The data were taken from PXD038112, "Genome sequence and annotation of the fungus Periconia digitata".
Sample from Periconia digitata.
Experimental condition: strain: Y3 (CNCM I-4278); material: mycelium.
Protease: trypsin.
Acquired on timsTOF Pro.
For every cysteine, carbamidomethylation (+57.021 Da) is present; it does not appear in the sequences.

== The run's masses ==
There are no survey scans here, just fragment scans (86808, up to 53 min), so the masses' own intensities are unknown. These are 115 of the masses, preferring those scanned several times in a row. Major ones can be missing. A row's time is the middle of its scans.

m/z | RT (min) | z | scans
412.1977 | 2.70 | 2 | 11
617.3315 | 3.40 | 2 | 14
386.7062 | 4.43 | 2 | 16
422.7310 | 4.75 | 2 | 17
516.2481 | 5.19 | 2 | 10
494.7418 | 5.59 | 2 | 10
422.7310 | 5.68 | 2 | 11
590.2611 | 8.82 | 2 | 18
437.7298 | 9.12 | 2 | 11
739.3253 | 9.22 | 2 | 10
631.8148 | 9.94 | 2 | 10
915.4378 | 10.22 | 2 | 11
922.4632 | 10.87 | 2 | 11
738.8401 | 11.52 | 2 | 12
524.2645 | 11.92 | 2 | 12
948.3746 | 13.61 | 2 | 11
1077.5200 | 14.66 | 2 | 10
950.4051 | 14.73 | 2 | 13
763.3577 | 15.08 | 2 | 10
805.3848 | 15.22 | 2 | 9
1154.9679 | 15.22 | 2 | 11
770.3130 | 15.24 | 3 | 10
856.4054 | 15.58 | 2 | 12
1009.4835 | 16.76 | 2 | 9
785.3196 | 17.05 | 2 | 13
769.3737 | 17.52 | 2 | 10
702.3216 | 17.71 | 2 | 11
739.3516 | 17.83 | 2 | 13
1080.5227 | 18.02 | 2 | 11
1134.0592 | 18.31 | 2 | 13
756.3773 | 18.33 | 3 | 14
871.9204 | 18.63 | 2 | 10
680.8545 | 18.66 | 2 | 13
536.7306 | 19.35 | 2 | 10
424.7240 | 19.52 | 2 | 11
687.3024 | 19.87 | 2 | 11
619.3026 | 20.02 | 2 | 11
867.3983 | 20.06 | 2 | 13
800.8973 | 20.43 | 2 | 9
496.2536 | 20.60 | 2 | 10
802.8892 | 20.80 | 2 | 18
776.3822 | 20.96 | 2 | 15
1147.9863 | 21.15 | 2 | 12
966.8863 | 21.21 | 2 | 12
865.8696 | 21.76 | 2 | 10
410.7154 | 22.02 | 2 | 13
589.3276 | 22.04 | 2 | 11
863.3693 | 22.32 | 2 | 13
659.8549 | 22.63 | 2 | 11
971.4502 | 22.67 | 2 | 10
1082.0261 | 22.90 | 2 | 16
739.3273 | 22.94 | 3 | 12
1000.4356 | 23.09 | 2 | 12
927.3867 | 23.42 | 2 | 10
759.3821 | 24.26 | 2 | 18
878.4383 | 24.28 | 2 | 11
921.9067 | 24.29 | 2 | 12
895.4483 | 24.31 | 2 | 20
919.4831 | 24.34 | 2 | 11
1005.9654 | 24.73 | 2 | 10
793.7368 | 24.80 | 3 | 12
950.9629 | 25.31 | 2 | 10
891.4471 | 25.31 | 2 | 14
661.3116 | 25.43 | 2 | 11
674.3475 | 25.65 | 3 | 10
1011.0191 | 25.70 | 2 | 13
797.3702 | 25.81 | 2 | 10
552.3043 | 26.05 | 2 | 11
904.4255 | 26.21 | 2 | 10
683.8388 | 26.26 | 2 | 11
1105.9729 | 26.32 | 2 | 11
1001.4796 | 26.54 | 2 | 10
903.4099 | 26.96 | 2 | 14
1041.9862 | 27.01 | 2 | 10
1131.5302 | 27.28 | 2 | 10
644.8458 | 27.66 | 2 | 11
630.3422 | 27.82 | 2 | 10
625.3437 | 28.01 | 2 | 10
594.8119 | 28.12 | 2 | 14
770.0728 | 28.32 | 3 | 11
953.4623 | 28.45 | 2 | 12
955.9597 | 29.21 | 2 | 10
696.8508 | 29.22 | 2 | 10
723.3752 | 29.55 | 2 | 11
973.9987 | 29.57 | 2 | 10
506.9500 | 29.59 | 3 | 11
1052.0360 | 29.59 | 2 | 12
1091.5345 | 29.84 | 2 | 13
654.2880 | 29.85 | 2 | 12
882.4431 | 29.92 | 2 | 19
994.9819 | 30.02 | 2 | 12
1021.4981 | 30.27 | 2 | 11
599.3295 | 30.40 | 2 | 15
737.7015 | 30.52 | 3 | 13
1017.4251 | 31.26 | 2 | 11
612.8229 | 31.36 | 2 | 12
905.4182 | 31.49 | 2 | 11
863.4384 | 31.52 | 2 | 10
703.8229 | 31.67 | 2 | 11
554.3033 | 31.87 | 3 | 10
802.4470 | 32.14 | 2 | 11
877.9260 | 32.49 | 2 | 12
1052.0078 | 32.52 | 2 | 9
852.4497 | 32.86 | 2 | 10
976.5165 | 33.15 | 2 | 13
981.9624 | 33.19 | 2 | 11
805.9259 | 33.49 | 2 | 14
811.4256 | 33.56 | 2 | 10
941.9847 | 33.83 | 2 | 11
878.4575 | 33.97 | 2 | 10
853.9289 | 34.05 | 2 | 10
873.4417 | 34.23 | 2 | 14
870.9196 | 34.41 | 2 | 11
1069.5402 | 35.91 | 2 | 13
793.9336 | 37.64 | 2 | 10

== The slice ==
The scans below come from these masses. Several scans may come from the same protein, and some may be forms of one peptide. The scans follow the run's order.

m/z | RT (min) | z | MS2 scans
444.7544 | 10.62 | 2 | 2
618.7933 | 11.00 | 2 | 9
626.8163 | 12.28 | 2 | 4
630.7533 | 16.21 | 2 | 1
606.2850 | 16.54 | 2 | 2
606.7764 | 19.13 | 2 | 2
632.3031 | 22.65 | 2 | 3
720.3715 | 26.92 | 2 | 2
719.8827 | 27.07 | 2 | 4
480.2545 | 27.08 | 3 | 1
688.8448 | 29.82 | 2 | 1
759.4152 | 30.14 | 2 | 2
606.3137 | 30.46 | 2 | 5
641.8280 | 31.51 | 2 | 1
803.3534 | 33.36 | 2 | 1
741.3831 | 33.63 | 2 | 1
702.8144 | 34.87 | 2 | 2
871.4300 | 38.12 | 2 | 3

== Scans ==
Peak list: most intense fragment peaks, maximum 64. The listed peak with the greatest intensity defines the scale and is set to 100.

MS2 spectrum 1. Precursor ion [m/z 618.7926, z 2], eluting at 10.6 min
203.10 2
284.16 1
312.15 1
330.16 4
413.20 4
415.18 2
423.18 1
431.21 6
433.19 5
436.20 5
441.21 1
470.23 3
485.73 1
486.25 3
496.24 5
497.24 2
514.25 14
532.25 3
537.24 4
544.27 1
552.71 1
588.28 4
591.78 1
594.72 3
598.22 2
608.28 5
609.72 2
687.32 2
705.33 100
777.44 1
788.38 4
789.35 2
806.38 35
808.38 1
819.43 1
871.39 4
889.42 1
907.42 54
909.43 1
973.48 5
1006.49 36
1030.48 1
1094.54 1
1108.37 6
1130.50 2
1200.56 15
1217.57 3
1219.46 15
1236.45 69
Leading candidate: TEVTTPATCTR
Match confidence: 99%
From: peptidylprolyl isomerase (PDIGIT_LOCUS9289, A0A9W4UK78)
Interpreted peaks: 312.15 = b(3)-H2O; 330.16 = b(3); 413.20 = b(4)-H2O; 431.21 = b(4); 514.25 = b(5)-H2O; 532.25 = b(5); 537.24 = y(4); 608.28 = y(5); 687.32 = y(6)-H2O; 705.33 = y(6); 789.35 = y(7)-NH3; 806.38 = y(7); 889.42 = y(8)-H2O; 907.42 = y(8); 1006.49 = y(9)

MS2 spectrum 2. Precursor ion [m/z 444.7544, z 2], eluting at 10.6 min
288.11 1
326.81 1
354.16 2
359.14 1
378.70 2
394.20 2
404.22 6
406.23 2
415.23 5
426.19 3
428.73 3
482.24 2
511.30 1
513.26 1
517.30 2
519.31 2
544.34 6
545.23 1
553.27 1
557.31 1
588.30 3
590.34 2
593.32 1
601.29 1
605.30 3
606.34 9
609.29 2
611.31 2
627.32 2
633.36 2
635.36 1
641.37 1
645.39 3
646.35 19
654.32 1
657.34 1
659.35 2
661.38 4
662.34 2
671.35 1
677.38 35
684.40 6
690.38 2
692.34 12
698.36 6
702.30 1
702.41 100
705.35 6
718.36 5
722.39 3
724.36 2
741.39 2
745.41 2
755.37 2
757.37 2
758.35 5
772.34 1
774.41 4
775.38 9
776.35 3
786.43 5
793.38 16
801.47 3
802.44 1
Leading candidate: SVGTGQVIK
Match confidence: 95%
From: peptidylprolyl isomerase (PDIGIT_LOCUS9289, A0A9W4UK78)
Interpreted peaks: 544.34 = y(5); 611.31 = b(7)-H2O; 645.39 = y(6); 684.40 = y(7)-H2O; 702.41 = y(7); 801.47 = y(8)

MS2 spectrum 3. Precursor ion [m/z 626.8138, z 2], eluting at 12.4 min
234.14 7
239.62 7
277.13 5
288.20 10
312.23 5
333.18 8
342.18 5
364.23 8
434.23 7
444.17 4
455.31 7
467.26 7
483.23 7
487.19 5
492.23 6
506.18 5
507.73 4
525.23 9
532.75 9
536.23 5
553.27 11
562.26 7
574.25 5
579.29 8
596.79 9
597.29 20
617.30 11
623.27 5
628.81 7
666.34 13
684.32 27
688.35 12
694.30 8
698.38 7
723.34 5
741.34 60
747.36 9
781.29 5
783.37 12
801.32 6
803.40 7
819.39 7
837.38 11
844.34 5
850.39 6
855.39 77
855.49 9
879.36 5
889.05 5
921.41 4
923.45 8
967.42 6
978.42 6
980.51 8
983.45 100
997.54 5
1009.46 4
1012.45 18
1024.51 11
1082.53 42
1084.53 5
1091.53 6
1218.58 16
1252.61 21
Leading candidate: GLVQNGSYTSAR
Match confidence: 99%
From: GH16 domain-containing protein (PDIGIT_LOCUS15720, A0A9W4UXG4)
Interpreted peaks: 333.18 = y(3); 434.23 = y(4); 483.23 = y(9)-H2O++; 492.23 = y(9)++; 532.75 = y(10)-H2O++; 579.29 = y(5)-H2O; 597.29 = y(5); 684.32 = y(6); 723.34 = y(7)-H2O; 741.34 = y(7); 819.39 = b(8); 837.38 = y(8)-H2O; 855.39 = y(8); 983.45 = y(9); 1082.53 = y(10); 1252.61 = precursor

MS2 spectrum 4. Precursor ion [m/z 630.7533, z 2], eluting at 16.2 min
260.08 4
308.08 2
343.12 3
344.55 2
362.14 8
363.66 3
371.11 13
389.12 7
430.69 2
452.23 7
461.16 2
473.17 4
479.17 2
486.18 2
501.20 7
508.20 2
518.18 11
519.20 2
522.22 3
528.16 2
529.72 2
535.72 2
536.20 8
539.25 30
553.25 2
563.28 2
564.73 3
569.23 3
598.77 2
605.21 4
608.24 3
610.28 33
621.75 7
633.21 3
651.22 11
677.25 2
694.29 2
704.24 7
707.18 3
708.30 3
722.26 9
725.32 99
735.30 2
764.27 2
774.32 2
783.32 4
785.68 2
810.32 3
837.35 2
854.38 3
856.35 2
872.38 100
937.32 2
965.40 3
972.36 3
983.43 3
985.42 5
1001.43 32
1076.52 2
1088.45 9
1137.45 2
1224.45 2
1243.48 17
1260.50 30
Leading candidate: DGSEFDASYNR
Match confidence: 99%
From: peptidylprolyl isomerase (PDIGIT_LOCUS9289, A0A9W4UK78)
Interpreted peaks: 260.08 = b(3); 371.11 = b(4)-H2O; 389.12 = b(4); 452.23 = y(3); 479.17 = int(SEFD); 518.18 = b(5)-H2O; 522.22 = y(4)-NH3; 535.72 = y(9)-H2O++; 536.20 = b(5); 539.25 = y(4); 564.73 = y(10)-NH3++; 610.28 = y(5); 621.75 = precursor-H2O++; 633.21 = b(6)-H2O; 651.22 = b(6); 704.24 = b(7)-H2O; 708.30 = y(6)-NH3; 722.26 = b(7); 725.32 = y(6); 854.38 = y(7)-H2O; 872.38 = y(7); 972.36 = b(9); 983.43 = y(8)-H2O; 1001.43 = y(8); 1088.45 = y(9); 1260.50 = precursor

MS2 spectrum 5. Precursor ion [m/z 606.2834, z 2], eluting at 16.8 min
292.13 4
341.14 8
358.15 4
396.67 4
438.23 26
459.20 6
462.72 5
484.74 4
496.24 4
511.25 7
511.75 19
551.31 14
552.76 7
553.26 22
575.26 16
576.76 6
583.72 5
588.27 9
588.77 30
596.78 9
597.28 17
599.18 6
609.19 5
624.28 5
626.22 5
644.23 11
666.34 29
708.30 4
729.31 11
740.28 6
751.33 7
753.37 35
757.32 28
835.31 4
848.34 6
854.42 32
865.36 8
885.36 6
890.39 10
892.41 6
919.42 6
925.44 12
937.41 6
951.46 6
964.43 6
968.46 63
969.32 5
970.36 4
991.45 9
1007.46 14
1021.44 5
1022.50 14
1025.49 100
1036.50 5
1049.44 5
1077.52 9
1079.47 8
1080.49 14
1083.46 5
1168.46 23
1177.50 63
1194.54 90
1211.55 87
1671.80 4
Leading candidate: WGNTSDIYQK
Match confidence: 99%
From: Putative peptidase domain-containing protein (PDIGIT_LOCUS2863, A0A9W4U5V0)
Interpreted peaks: 358.15 = b(3); 438.23 = y(3); 459.20 = b(4); 484.74 = y(8)++; 551.31 = y(4); 597.28 = precursor-H2O++; 644.23 = b(6)-NH3; 666.34 = y(5); 753.37 = y(6); 757.32 = b(7)-NH3; 854.42 = y(7); 937.41 = b(8); 951.46 = y(8)-NH3; 968.46 = y(8); 1007.46 = y(9)-H2O; 1025.49 = y(9)

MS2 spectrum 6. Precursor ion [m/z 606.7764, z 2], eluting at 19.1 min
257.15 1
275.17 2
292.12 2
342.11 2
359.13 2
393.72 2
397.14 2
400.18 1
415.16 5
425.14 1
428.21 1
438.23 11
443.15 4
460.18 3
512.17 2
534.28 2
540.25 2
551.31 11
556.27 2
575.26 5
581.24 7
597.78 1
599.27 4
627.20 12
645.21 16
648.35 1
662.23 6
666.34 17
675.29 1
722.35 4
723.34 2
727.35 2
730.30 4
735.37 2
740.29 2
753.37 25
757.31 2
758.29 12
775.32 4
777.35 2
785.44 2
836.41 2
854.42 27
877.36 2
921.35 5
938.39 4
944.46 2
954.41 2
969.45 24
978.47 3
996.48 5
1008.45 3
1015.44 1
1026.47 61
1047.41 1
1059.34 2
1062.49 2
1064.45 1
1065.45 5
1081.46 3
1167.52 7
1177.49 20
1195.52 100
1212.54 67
Relative to scan 5, this peptide measures about 0.99 Da heavier. Recurring here: scan 5's y(3), y(4), y(5), y(6) and y(7). Shifted by that mass: scan 5's b(3) to 359.13, b(4) to 460.18, b(8) to 938.39, y(8) to 969.45, y(9) to 1026.47.
Leading candidate: WGN[Deamidated]TSDIYQK
Match confidence: 99%
From: Putative peptidase domain-containing protein (PDIGIT_LOCUS2863, A0A9W4U5V0)
Interpreted peaks: 275.17 = y(2); 342.11 = b(3)-NH3; 359.13 = b(3); 438.23 = y(3); 443.15 = b(4)-NH3; 460.18 = b(4); 551.31 = y(4); 645.21 = b(6)-NH3; 662.23 = b(6); 666.34 = y(5); 735.37 = y(6)-H2O; 753.37 = y(6); 757.31 = b(7)-H2O; 758.29 = b(7)-NH3; 775.32 = b(7); 836.41 = y(7)-H2O; 854.42 = y(7); 921.35 = b(8)-NH3; 938.39 = b(8); 969.45 = y(8); 1008.45 = y(9)-H2O; 1026.47 = y(9); 1212.54 = precursor

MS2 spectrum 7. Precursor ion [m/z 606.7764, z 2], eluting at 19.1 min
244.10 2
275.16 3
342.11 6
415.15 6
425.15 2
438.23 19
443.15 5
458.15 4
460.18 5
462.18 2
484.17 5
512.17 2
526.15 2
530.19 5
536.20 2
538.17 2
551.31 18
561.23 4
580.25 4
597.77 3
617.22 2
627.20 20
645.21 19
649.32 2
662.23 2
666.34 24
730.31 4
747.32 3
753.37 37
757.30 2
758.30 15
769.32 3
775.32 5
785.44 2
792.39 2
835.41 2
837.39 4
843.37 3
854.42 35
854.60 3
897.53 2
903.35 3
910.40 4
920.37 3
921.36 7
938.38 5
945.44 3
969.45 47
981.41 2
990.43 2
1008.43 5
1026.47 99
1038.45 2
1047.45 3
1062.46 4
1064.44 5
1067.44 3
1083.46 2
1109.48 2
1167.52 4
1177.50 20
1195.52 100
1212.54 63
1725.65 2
Same precursor as scan 6 and at about the same time. The peaks in common include that scan's b(8), y(3), y(4), y(5), y(6), y(7), y(8) and y(9).
Leading candidate: WGN[Deamidated]TSDIYQK
Match confidence: 99%
From: Putative peptidase domain-containing protein (PDIGIT_LOCUS2863, A0A9W4U5V0)
Interpreted peaks: 244.10 = b(2); 342.11 = b(3)-NH3; 438.23 = y(3); 443.15 = b(4)-NH3; 460.18 = b(4); 530.19 = b(5)-NH3; 551.31 = y(4); 597.77 = precursor-H2O++; 645.21 = b(6)-NH3; 649.32 = y(5)-NH3; 662.23 = b(6); 666.34 = y(5); 747.32 = a(7); 753.37 = y(6); 757.30 = b(7)-H2O; 758.30 = b(7)-NH3; 775.32 = b(7); 837.39 = y(7)-NH3; 854.42 = y(7); 920.37 = b(8)-H2O; 921.36 = b(8)-NH3; 938.38 = b(8); 969.45 = y(8); 1026.47 = y(9); 1212.54 = precursor

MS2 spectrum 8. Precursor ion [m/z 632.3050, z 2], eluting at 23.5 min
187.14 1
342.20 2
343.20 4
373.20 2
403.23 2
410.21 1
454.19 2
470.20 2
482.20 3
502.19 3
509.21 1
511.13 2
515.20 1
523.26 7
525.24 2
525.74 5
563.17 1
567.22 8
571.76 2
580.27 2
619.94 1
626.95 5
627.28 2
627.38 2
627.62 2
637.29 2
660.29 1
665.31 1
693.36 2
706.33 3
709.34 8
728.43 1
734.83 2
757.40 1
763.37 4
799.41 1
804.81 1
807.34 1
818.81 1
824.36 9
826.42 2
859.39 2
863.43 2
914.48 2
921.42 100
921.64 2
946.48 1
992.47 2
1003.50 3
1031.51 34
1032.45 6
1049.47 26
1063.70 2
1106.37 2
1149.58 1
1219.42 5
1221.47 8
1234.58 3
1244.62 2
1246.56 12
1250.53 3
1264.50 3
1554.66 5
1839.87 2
Leading candidate: TIQPDWGYGAR
Match confidence: 99%
From: peptidylprolyl isomerase (PDIGIT_LOCUS9289, A0A9W4UK78)
Interpreted peaks: 187.14 = a(2); 343.20 = b(3); 523.26 = y(5); 525.24 = y(9)++; 709.34 = y(6); 807.34 = y(7)-NH3; 824.36 = y(7); 921.42 = y(8); 1032.45 = y(9)-NH3; 1049.47 = y(9)

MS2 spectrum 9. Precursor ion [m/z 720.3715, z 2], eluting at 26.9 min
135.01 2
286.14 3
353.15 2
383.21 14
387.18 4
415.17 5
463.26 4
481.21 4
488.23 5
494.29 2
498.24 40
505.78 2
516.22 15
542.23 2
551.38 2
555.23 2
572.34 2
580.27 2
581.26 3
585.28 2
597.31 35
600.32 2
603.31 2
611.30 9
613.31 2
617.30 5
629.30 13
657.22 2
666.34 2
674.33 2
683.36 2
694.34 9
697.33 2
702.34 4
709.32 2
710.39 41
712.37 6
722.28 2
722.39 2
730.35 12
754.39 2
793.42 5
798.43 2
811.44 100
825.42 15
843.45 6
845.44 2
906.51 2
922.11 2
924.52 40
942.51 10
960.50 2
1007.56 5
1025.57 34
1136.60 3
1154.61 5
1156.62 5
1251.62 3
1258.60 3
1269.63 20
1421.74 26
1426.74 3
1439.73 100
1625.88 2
Leading candidate: GLDETLTLVN[Deamidated]HAR
Match confidence: 99%
From: Putative peptidase domain-containing protein (PDIGIT_LOCUS2863, A0A9W4U5V0)
Interpreted peaks: 286.14 = b(3); 383.21 = y(3); 481.21 = y(4)-NH3; 488.23 = a(5); 498.24 = y(4); 516.22 = b(5); 580.27 = y(5)-NH3; 597.31 = y(5); 611.30 = b(6)-H2O; 629.30 = b(6); 710.39 = y(6); 730.35 = b(7); 793.42 = y(7)-H2O; 811.44 = y(7); 825.42 = b(8)-H2O; 843.45 = b(8); 906.51 = y(8)-H2O; 924.52 = y(8); 942.51 = b(9); 1007.56 = y(9)-H2O; 1025.57 = y(9); 1136.60 = y(10)-H2O; 1154.61 = y(10); 1251.62 = y(11)-H2O; 1269.63 = y(11); 1439.73 = precursor

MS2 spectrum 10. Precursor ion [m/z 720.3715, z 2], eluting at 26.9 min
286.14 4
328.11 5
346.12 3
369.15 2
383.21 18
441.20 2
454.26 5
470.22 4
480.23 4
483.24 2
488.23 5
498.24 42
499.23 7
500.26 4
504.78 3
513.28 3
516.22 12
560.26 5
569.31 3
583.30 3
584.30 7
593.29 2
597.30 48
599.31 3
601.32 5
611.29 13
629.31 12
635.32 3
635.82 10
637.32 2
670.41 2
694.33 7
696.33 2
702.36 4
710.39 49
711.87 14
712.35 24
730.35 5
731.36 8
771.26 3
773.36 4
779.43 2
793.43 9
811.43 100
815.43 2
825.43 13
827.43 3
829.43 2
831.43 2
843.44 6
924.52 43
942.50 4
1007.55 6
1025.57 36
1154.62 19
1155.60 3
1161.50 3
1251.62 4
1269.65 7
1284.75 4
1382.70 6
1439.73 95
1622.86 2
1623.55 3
The same precursor as scan 9 and at about the same time. Recurring here: that scan's y(4), y(5), y(6), y(7), y(8), y(9), y(10) and y(11).
Leading candidate: GLDETLTLVN[Deamidated]HAR
Match confidence: 99%
From: Putative peptidase domain-containing protein (PDIGIT_LOCUS2863, A0A9W4U5V0)
Interpreted peaks: 286.14 = b(3); 383.21 = y(3); 480.23 = y(4)-H2O; 488.23 = a(5); 498.24 = y(4); 504.78 = y(9)-NH3++; 513.28 = y(9)++; 516.22 = b(5); 597.30 = y(5); 611.29 = b(6)-H2O; 629.31 = b(6); 635.32 = y(11)++; 702.36 = a(7); 710.39 = y(6); 711.87 = precursor-NH3++; 712.35 = b(7)-H2O; 730.35 = b(7); 793.43 = y(7)-H2O; 811.43 = y(7); 825.43 = b(8)-H2O; 843.44 = b(8); 924.52 = y(8); 942.50 = b(9); 1007.55 = y(9)-H2O; 1025.57 = y(9); 1154.62 = y(10); 1251.62 = y(11)-H2O; 1269.65 = y(11); 1382.70 = y(12); 1439.73 = precursor

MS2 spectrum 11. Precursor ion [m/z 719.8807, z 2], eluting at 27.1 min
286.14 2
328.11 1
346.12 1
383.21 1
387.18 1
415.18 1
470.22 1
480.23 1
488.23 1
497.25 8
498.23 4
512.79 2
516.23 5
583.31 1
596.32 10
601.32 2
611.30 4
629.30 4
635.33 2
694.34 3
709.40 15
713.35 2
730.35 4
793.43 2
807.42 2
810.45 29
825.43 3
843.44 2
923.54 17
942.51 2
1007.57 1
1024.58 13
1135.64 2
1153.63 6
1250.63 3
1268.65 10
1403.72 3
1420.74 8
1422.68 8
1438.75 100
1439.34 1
Compared with scan 9, this peptide measures about 0.98 Da lighter. The peaks in common include that scan's b(3), b(5), b(6), b(7), b(8), b(9) and y(3). Moved by the same mass: scan 9's y(4) to 497.25, y(5) to 596.32, y(6) to 709.40, y(7) to 810.45, y(8) to 923.54.
Leading candidate: GLDETLTLVNHAR
Match confidence: 99%
From: Putative peptidase domain-containing protein (PDIGIT_LOCUS2863, A0A9W4U5V0)
Interpreted peaks: 286.14 = b(3); 328.11 = int(DET-H2O); 346.12 = int(DET); 383.21 = y(3); 387.18 = a(4); 415.18 = b(4); 480.23 = y(4)-NH3; 488.23 = a(5); 497.25 = y(4); 512.79 = y(9)++; 516.23 = b(5); 596.32 = y(5); 601.32 = a(6); 611.30 = b(6)-H2O; 629.30 = b(6); 709.40 = y(6); 730.35 = b(7); 793.43 = y(7)-NH3; 810.45 = y(7); 825.43 = b(8)-H2O; 843.44 = b(8); 923.54 = y(8); 942.51 = b(9); 1024.58 = y(9); 1153.63 = y(10); 1250.63 = y(11)-H2O; 1268.65 = y(11); 1438.75 = precursor

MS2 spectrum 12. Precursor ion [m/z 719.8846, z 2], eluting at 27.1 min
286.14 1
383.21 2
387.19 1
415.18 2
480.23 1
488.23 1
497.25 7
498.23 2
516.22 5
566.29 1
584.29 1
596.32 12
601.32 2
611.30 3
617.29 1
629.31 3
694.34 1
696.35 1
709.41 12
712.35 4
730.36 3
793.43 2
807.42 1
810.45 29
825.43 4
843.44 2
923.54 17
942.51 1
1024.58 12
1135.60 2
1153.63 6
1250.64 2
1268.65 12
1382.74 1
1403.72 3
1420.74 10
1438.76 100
Same precursor as scan 11 and at about the same time. Recurring here: that scan's y(4), y(5), y(6), y(7), y(8), y(9), y(10) and y(11).
Leading candidate: GLDETLTLVNHAR
Match confidence: 99%
From: Putative peptidase domain-containing protein (PDIGIT_LOCUS2863, A0A9W4U5V0)
Interpreted peaks: 286.14 = b(3); 383.21 = y(3); 387.19 = a(4); 415.18 = b(4); 480.23 = y(4)-NH3; 488.23 = a(5); 497.25 = y(4); 516.22 = b(5); 596.32 = y(5); 601.32 = a(6); 611.30 = b(6)-H2O; 629.31 = b(6); 709.41 = y(6); 712.35 = b(7)-H2O; 730.36 = b(7); 793.43 = y(7)-NH3; 810.45 = y(7); 825.43 = b(8)-H2O; 843.44 = b(8); 923.54 = y(8); 942.51 = b(9); 1024.58 = y(9); 1135.60 = y(10)-H2O; 1153.63 = y(10); 1250.64 = y(11)-H2O; 1268.65 = y(11); 1438.76 = precursor

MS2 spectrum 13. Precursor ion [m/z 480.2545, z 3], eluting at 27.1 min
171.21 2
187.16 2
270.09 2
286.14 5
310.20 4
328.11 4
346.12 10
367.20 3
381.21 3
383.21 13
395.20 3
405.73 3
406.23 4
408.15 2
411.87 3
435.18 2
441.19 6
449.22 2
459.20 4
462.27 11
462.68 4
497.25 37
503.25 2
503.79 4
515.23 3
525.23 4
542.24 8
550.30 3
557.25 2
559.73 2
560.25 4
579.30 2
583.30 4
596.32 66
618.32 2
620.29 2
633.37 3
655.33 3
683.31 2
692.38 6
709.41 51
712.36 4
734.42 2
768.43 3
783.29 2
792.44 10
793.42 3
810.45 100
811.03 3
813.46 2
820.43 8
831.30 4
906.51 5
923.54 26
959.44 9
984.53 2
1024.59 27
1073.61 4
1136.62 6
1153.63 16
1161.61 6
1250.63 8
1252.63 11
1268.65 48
The same neutral mass as scan 11, in a different charge state and at about the same time. Recurring here: scan 11's y(4), y(5), y(6), y(7), y(8), y(9), y(10) and y(11).
Leading candidate: GLDETLTLVNHAR
Match confidence: 99%
From: Putative peptidase domain-containing protein (PDIGIT_LOCUS2863, A0A9W4U5V0)
Interpreted peaks: 286.14 = b(3); 346.12 = int(DET); 383.21 = y(3); 405.73 = y(7)++; 459.20 = int(LDET); 462.27 = y(8)++; 497.25 = y(4); 503.79 = y(9)-H2O++; 579.30 = y(5)-NH3; 596.32 = y(5); 692.38 = y(6)-NH3; 709.41 = y(6); 792.44 = y(7)-H2O; 793.42 = y(7)-NH3; 810.45 = y(7); 906.51 = y(8)-NH3; 923.54 = y(8); 1024.59 = y(9); 1153.63 = y(10); 1250.63 = y(11)-H2O; 1268.65 = y(11)

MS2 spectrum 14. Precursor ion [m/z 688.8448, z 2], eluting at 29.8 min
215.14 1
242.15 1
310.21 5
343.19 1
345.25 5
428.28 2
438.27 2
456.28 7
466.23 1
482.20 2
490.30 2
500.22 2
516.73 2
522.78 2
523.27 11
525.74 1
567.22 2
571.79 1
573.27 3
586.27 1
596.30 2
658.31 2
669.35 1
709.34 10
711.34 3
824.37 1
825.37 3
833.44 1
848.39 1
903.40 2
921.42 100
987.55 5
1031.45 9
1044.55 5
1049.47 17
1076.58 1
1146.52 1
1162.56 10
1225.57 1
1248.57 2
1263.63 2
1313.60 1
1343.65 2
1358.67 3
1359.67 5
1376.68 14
Compared with scan 8, the neutral mass is about 113.08 Da heavier. The peaks in common include scan 8's y(6), y(7), y(8) and y(9). Moved by the same mass: that scan's b(3) to 456.28 (b(4) here).
Leading candidate: LTIQPDWGYGAR
Match confidence: 99%
From: peptidylprolyl isomerase (PDIGIT_LOCUS9289, A0A9W4UK78)
Interpreted peaks: 215.14 = b(2); 242.15 = int(IQ); 310.21 = b(3)-H2O; 343.19 = int(TIQ); 438.27 = b(4)-H2O; 456.28 = b(4); 573.27 = y(10)-NH3++; 709.34 = y(6); 824.37 = y(7); 921.42 = y(8); 1049.47 = y(9); 1162.56 = y(10); 1376.68 = precursor

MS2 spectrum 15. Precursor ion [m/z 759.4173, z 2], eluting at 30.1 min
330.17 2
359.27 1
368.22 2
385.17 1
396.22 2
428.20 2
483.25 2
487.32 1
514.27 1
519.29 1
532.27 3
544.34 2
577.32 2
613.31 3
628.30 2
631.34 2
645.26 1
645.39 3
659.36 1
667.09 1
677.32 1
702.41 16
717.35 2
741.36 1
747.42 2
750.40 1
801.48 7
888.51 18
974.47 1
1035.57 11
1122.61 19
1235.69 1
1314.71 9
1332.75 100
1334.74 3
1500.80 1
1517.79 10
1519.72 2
Compared with scan 2, the neutral mass is about 629.33 Da heavier. The peaks in common include that scan's y(5), y(6), y(7) and y(8).
Leading candidate: GQPLSFSVGTGQVIK
Match confidence: 99%
From: peptidylprolyl isomerase (PDIGIT_LOCUS9289, A0A9W4UK78)
Interpreted peaks: 359.27 = y(3); 368.22 = a(4); 396.22 = b(4); 483.25 = b(5); 487.32 = y(4); 532.27 = int(PLSFS); 544.34 = y(5); 631.34 = int(PLSFSV); 645.39 = y(6); 702.41 = y(7); 717.35 = b(7); 750.40 = precursor-H2O++; 801.48 = y(8); 888.51 = y(9); 1035.57 = y(10); 1122.61 = y(11); 1235.69 = y(12); 1314.71 = y(13)-H2O; 1332.75 = y(13)

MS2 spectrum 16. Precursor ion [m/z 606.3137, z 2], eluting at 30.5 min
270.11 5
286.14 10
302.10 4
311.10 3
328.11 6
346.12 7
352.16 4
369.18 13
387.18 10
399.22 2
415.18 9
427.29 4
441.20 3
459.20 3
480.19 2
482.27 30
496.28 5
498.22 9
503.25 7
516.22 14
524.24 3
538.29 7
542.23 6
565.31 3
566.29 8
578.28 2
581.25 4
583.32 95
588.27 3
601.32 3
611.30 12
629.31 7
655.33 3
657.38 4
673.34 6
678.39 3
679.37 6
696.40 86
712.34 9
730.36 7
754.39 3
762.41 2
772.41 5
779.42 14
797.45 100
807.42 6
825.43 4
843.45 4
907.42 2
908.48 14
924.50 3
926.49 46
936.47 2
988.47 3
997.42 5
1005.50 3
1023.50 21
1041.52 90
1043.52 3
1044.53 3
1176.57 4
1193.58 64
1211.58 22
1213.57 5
Compared with scan 13, this peptide measures about 227.13 Da lighter. Shared peaks include that scan's b(3). Shifted by that mass: that scan's y(6) to 482.27 (y(4) here), y(7) to 583.32 (y(5) here), y(8) to 696.40 (y(6) here), y(9) to 797.45 (y(7) here), y(10) to 926.49 (y(8) here).
Leading candidate: GLDETLTLVNH
Match confidence: 99%
From: Putative peptidase domain-containing protein (PDIGIT_LOCUS2863, A0A9W4U5V0)
Interpreted peaks: 286.14 = b(3); 328.11 = int(DET-H2O); 346.12 = int(DET); 352.16 = y(3)-NH3; 369.18 = y(3); 415.18 = b(4); 427.29 = int(LTLV); 459.20 = int(LDET); 482.27 = y(4); 498.22 = b(5)-H2O; 516.22 = b(5); 565.31 = y(5)-H2O; 566.29 = y(5)-NH3; 583.32 = y(5); 601.32 = a(6); 611.30 = b(6)-H2O; 629.31 = b(6); 678.39 = y(6)-H2O; 679.37 = y(6)-NH3; 696.40 = y(6); 712.34 = b(7)-H2O; 730.36 = b(7); 797.45 = y(7); 825.43 = b(8)-H2O; 843.45 = b(8); 908.48 = y(8)-H2O; 924.50 = b(9)-H2O; 926.49 = y(8); 1023.50 = y(9)-H2O; 1041.52 = y(9)

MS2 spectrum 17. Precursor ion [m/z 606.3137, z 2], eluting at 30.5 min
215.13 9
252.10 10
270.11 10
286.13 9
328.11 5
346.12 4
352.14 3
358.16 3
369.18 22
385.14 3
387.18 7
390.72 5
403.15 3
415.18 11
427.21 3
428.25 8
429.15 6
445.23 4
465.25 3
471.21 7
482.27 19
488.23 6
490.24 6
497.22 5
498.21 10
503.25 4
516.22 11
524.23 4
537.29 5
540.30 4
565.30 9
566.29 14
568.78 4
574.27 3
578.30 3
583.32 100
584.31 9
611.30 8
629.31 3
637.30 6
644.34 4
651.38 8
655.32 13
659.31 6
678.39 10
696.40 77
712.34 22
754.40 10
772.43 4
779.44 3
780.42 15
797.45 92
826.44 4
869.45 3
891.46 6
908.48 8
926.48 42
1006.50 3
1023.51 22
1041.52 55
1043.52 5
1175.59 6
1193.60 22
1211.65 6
The same precursor as scan 16 and at about the same time. The peaks in common include that scan's b(6), y(3), y(4), y(5), y(6), y(7), y(8) and y(9).
Leading candidate: GLDETLTLVNH
Match confidence: 99%
From: Putative peptidase domain-containing protein (PDIGIT_LOCUS2863, A0A9W4U5V0)
Interpreted peaks: 215.13 = int(TL); 252.10 = y(2)-H2O; 270.11 = y(2); 286.13 = b(3); 358.16 = int(LDE); 369.18 = y(3); 390.72 = y(7)-NH3++; 415.18 = b(4); 428.25 = int(TLVN); 445.23 = int(ETLT); 465.25 = y(4)-NH3; 482.27 = y(4); 498.21 = b(5)-H2O; 516.22 = b(5); 565.30 = y(5)-H2O; 566.29 = y(5)-NH3; 583.32 = y(5); 611.30 = b(6)-H2O; 629.31 = b(6); 678.39 = y(6)-H2O; 696.40 = y(6); 712.34 = b(7)-H2O; 779.44 = y(7)-H2O; 780.42 = y(7)-NH3; 797.45 = y(7); 908.48 = y(8)-H2O; 926.48 = y(8); 1023.51 = y(9)-H2O; 1041.52 = y(9)

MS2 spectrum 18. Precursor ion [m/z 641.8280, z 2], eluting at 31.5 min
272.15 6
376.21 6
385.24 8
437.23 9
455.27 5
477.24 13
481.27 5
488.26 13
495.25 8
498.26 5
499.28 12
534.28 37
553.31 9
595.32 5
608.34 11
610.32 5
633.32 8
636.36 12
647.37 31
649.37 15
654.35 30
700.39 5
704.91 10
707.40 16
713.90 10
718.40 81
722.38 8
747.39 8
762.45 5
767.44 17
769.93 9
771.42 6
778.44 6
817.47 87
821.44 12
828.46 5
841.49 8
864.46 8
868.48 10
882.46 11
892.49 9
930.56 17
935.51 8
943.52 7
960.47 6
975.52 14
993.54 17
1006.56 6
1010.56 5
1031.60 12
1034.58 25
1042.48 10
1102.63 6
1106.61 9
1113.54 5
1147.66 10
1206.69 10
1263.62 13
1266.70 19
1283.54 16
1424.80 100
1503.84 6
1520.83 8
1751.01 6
Compared with scan 16, this peptide measures about 71.03 Da heavier. Shifted by that mass: that scan's y(4) to 553.31 (y(5) here), y(5) to 654.35 (y(6) here), y(6) to 767.44 (y(7) here), y(7) to 868.48 (y(8) here).
Leading candidate: GLDETLTLVNHA
Match confidence: 75%
From: Putative peptidase domain-containing protein (PDIGIT_LOCUS2863, A0A9W4U5V0), if the peptide is right
Interpreted peaks: 553.31 = y(5); 633.32 = precursor-NH3++; 654.35 = y(6); 767.44 = y(7); 868.48 = y(8)

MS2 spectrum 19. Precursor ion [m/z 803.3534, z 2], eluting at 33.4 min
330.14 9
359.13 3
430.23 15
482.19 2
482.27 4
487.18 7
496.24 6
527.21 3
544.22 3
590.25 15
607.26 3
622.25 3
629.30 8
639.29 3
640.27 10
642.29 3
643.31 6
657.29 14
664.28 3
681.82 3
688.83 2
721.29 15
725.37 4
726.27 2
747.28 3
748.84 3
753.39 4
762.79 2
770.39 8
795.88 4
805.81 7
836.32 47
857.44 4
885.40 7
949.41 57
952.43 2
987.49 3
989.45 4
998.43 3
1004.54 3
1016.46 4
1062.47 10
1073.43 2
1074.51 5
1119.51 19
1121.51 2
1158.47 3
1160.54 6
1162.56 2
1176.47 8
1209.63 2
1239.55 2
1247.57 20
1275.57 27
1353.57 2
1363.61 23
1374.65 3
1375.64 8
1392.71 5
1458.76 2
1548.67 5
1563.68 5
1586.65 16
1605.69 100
Leading candidate: GWDQGLLDMCPGEK
Match confidence: 99%
From: peptidylprolyl isomerase (PDIGIT_LOCUS9289, A0A9W4UK78)
Interpreted peaks: 359.13 = b(3); 430.23 = y(4); 487.18 = b(4); 544.22 = b(5); 590.25 = y(5); 639.29 = b(6)-H2O; 640.27 = b(6)-NH3; 657.29 = b(6); 721.29 = y(6); 770.39 = b(7); 836.32 = y(7); 885.40 = b(8); 949.41 = y(8); 998.43 = b(9)-H2O; 1016.46 = b(9); 1062.47 = y(9); 1119.51 = y(10); 1158.47 = b(10)-H2O; 1176.47 = b(10); 1247.57 = y(11); 1548.67 = y(13); 1605.69 = precursor
Looks chimeric with: NDVDSSETLFDFSK, charge 2, m/z 802.36; its peaks: 496.24 = y(4); 643.31 = y(5); 747.28 = b(7); 857.44 = y(7); 1160.54 = y(10)

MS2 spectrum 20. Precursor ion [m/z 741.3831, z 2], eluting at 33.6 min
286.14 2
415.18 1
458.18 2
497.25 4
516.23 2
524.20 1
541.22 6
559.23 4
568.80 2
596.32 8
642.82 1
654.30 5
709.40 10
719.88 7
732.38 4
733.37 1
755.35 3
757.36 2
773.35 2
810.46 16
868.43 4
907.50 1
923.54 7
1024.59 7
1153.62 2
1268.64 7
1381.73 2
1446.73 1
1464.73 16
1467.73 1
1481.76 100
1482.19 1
Compared with scan 12, the neutral mass is about 43.00 Da heavier. Shared peaks include that scan's y(4), y(5), y(6), y(7), y(8), y(9), y(10) and y(11). Shifted by that mass: that scan's b(4) to 458.18, b(5) to 559.23, b(7) to 773.35.
Leading candidate: [Carbamyl]-GLDETLTLVNHAR
Match confidence: 85%
From: Putative peptidase domain-containing protein (PDIGIT_LOCUS2863, A0A9W4U5V0)
Interpreted peaks: 458.18 = b(4); 497.25 = y(4); 541.22 = b(5)-H2O; 559.23 = b(5); 568.80 = y(10)-NH3++; 596.32 = y(5); 654.30 = b(6)-H2O; 709.40 = y(6); 732.38 = precursor-H2O++; 755.35 = b(7)-H2O; 773.35 = b(7); 810.46 = y(7); 868.43 = b(8)-H2O; 923.54 = y(8); 1024.59 = y(9); 1153.62 = y(10); 1268.64 = y(11); 1381.73 = y(12); 1481.76 = precursor

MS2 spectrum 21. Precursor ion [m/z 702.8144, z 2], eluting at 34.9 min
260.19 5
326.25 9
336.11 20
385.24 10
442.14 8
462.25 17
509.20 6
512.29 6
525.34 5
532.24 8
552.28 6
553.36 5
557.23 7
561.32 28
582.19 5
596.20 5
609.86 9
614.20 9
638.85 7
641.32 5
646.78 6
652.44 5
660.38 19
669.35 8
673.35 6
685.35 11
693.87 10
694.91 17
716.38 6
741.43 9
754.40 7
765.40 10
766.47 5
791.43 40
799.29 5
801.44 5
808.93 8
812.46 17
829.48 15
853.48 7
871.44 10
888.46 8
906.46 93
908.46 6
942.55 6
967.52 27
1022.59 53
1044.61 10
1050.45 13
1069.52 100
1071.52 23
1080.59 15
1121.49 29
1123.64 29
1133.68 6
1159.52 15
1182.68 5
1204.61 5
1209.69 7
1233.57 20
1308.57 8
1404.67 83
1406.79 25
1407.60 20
Leading candidate: DGYYDMVVSDLK
Match confidence: 99%
From: GH16 domain-containing protein (PDIGIT_LOCUS15720, A0A9W4UXG4)
Interpreted peaks: 260.19 = y(2); 336.11 = b(3); 462.25 = y(4); 509.20 = int(YDMV); 561.32 = y(5); 596.20 = b(5)-H2O; 614.20 = b(5); 660.38 = y(6); 791.43 = y(7); 888.46 = y(8)-H2O; 906.46 = y(8); 1069.52 = y(9)
Looks chimeric with: IIVINVNDPLAPK, charge 2, m/z 703.42; its peaks: 553.36 = b(5); 652.44 = b(6); 754.40 = y(7); 766.47 = b(7); 1080.59 = y(10)

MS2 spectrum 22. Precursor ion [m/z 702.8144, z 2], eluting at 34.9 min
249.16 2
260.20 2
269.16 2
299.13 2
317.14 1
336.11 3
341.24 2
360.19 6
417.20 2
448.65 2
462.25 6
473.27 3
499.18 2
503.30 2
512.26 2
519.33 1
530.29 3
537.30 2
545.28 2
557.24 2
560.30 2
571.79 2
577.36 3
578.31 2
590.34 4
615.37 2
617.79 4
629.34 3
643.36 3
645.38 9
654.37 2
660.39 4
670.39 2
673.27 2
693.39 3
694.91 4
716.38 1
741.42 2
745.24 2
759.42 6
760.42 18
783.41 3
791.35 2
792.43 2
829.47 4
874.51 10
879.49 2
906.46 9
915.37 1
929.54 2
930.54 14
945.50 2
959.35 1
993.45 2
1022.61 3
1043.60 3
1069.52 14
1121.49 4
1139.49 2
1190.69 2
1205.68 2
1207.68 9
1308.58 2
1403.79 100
The same precursor as scan 21 and at about the same time. Shared peaks include scan 21's b(3), y(2), y(4), y(6), y(8) and y(9).
Leading candidate: DGYYDMVVSDLK
Match confidence: 90%
From: GH16 domain-containing protein (PDIGIT_LOCUS15720, A0A9W4UXG4)
Interpreted peaks: 260.20 = y(2); 336.11 = b(3); 462.25 = y(4); 499.18 = b(4); 643.36 = y(6)-NH3; 660.39 = y(6); 745.24 = b(6); 906.46 = y(8); 1069.52 = y(9)

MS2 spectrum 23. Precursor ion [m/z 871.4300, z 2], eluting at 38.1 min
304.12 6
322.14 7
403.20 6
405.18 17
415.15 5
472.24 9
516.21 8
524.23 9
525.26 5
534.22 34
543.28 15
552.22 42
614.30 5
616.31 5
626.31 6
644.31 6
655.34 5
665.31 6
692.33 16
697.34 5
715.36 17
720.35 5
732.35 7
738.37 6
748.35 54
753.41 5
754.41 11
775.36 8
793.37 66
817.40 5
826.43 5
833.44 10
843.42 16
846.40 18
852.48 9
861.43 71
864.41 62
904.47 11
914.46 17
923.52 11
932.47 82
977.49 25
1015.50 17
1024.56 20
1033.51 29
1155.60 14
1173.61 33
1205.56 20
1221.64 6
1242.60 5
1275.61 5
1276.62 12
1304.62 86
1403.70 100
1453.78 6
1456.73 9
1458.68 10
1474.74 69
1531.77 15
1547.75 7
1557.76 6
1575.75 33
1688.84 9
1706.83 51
Leading candidate: unidentified

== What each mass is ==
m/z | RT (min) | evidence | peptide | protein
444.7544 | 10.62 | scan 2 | SVGTGQVIK | peptidylprolyl isomerase (A0A9W4UK78)
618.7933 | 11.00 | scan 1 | TEVTTPATCTR | peptidylprolyl isomerase (A0A9W4UK78)
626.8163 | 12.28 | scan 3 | GLVQNGSYTSAR | GH16 domain-containing protein (A0A9W4UXG4)
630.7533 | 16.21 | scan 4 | DGSEFDASYNR | peptidylprolyl isomerase (A0A9W4UK78)
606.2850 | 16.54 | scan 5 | WGNTSDIYQK | Putative peptidase domain-containing protein (A0A9W4U5V0)
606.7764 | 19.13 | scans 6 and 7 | WGN[Deamidated]TSDIYQK | Putative peptidase domain-containing protein (A0A9W4U5V0)
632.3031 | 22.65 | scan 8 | TIQPDWGYGAR | peptidylprolyl isomerase (A0A9W4UK78)
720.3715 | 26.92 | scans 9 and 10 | GLDETLTLVN[Deamidated]HAR | Putative peptidase domain-containing protein (A0A9W4U5V0)
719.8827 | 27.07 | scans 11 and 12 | GLDETLTLVNHAR | Putative peptidase domain-containing protein (A0A9W4U5V0)
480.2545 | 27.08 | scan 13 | GLDETLTLVNHAR | Putative peptidase domain-containing protein (A0A9W4U5V0)
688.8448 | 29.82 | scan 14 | LTIQPDWGYGAR | peptidylprolyl isomerase (A0A9W4UK78)
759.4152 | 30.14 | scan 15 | GQPLSFSVGTGQVIK | peptidylprolyl isomerase (A0A9W4UK78)
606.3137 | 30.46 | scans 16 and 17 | GLDETLTLVNH | Putative peptidase domain-containing protein (A0A9W4U5V0)
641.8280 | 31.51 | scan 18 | GLDETLTLVNHA (uncertain) | Putative peptidase domain-containing protein (A0A9W4U5V0), if the peptide is right
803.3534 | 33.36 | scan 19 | GWDQGLLDMCPGEK | peptidylprolyl isomerase (A0A9W4UK78)
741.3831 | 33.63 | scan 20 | [Carbamyl]-GLDETLTLVNHAR | Putative peptidase domain-containing protein (A0A9W4U5V0)
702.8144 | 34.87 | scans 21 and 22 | DGYYDMVVSDLK | GH16 domain-containing protein (A0A9W4UXG4)
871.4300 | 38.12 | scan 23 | unlabelled | -

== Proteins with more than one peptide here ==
- Scans 1, 2, 4, 8, 14, 15 and 19: 7 peptides of peptidylprolyl isomerase (PDIGIT_LOCUS9289, A0A9W4UK78). These scans cover residues 27-37, 56-95 and 98-109 of its 159 residues.
- Scans 3, 21 and 22: 2 peptides of GH16 domain-containing protein (PDIGIT_LOCUS15720, A0A9W4UXG4). These scans cover residues 201-212 and 365-376 of its 401 residues.
- Scans 5, 6, 7, 9, 10, 11, 12, 13, 16, 17 and 20: 3 peptides of Putative peptidase domain-containing protein (PDIGIT_LOCUS2863, A0A9W4U5V0). These scans cover residues 70-82 and 88-97 of its 310 residues. Scan 18 may belong here too.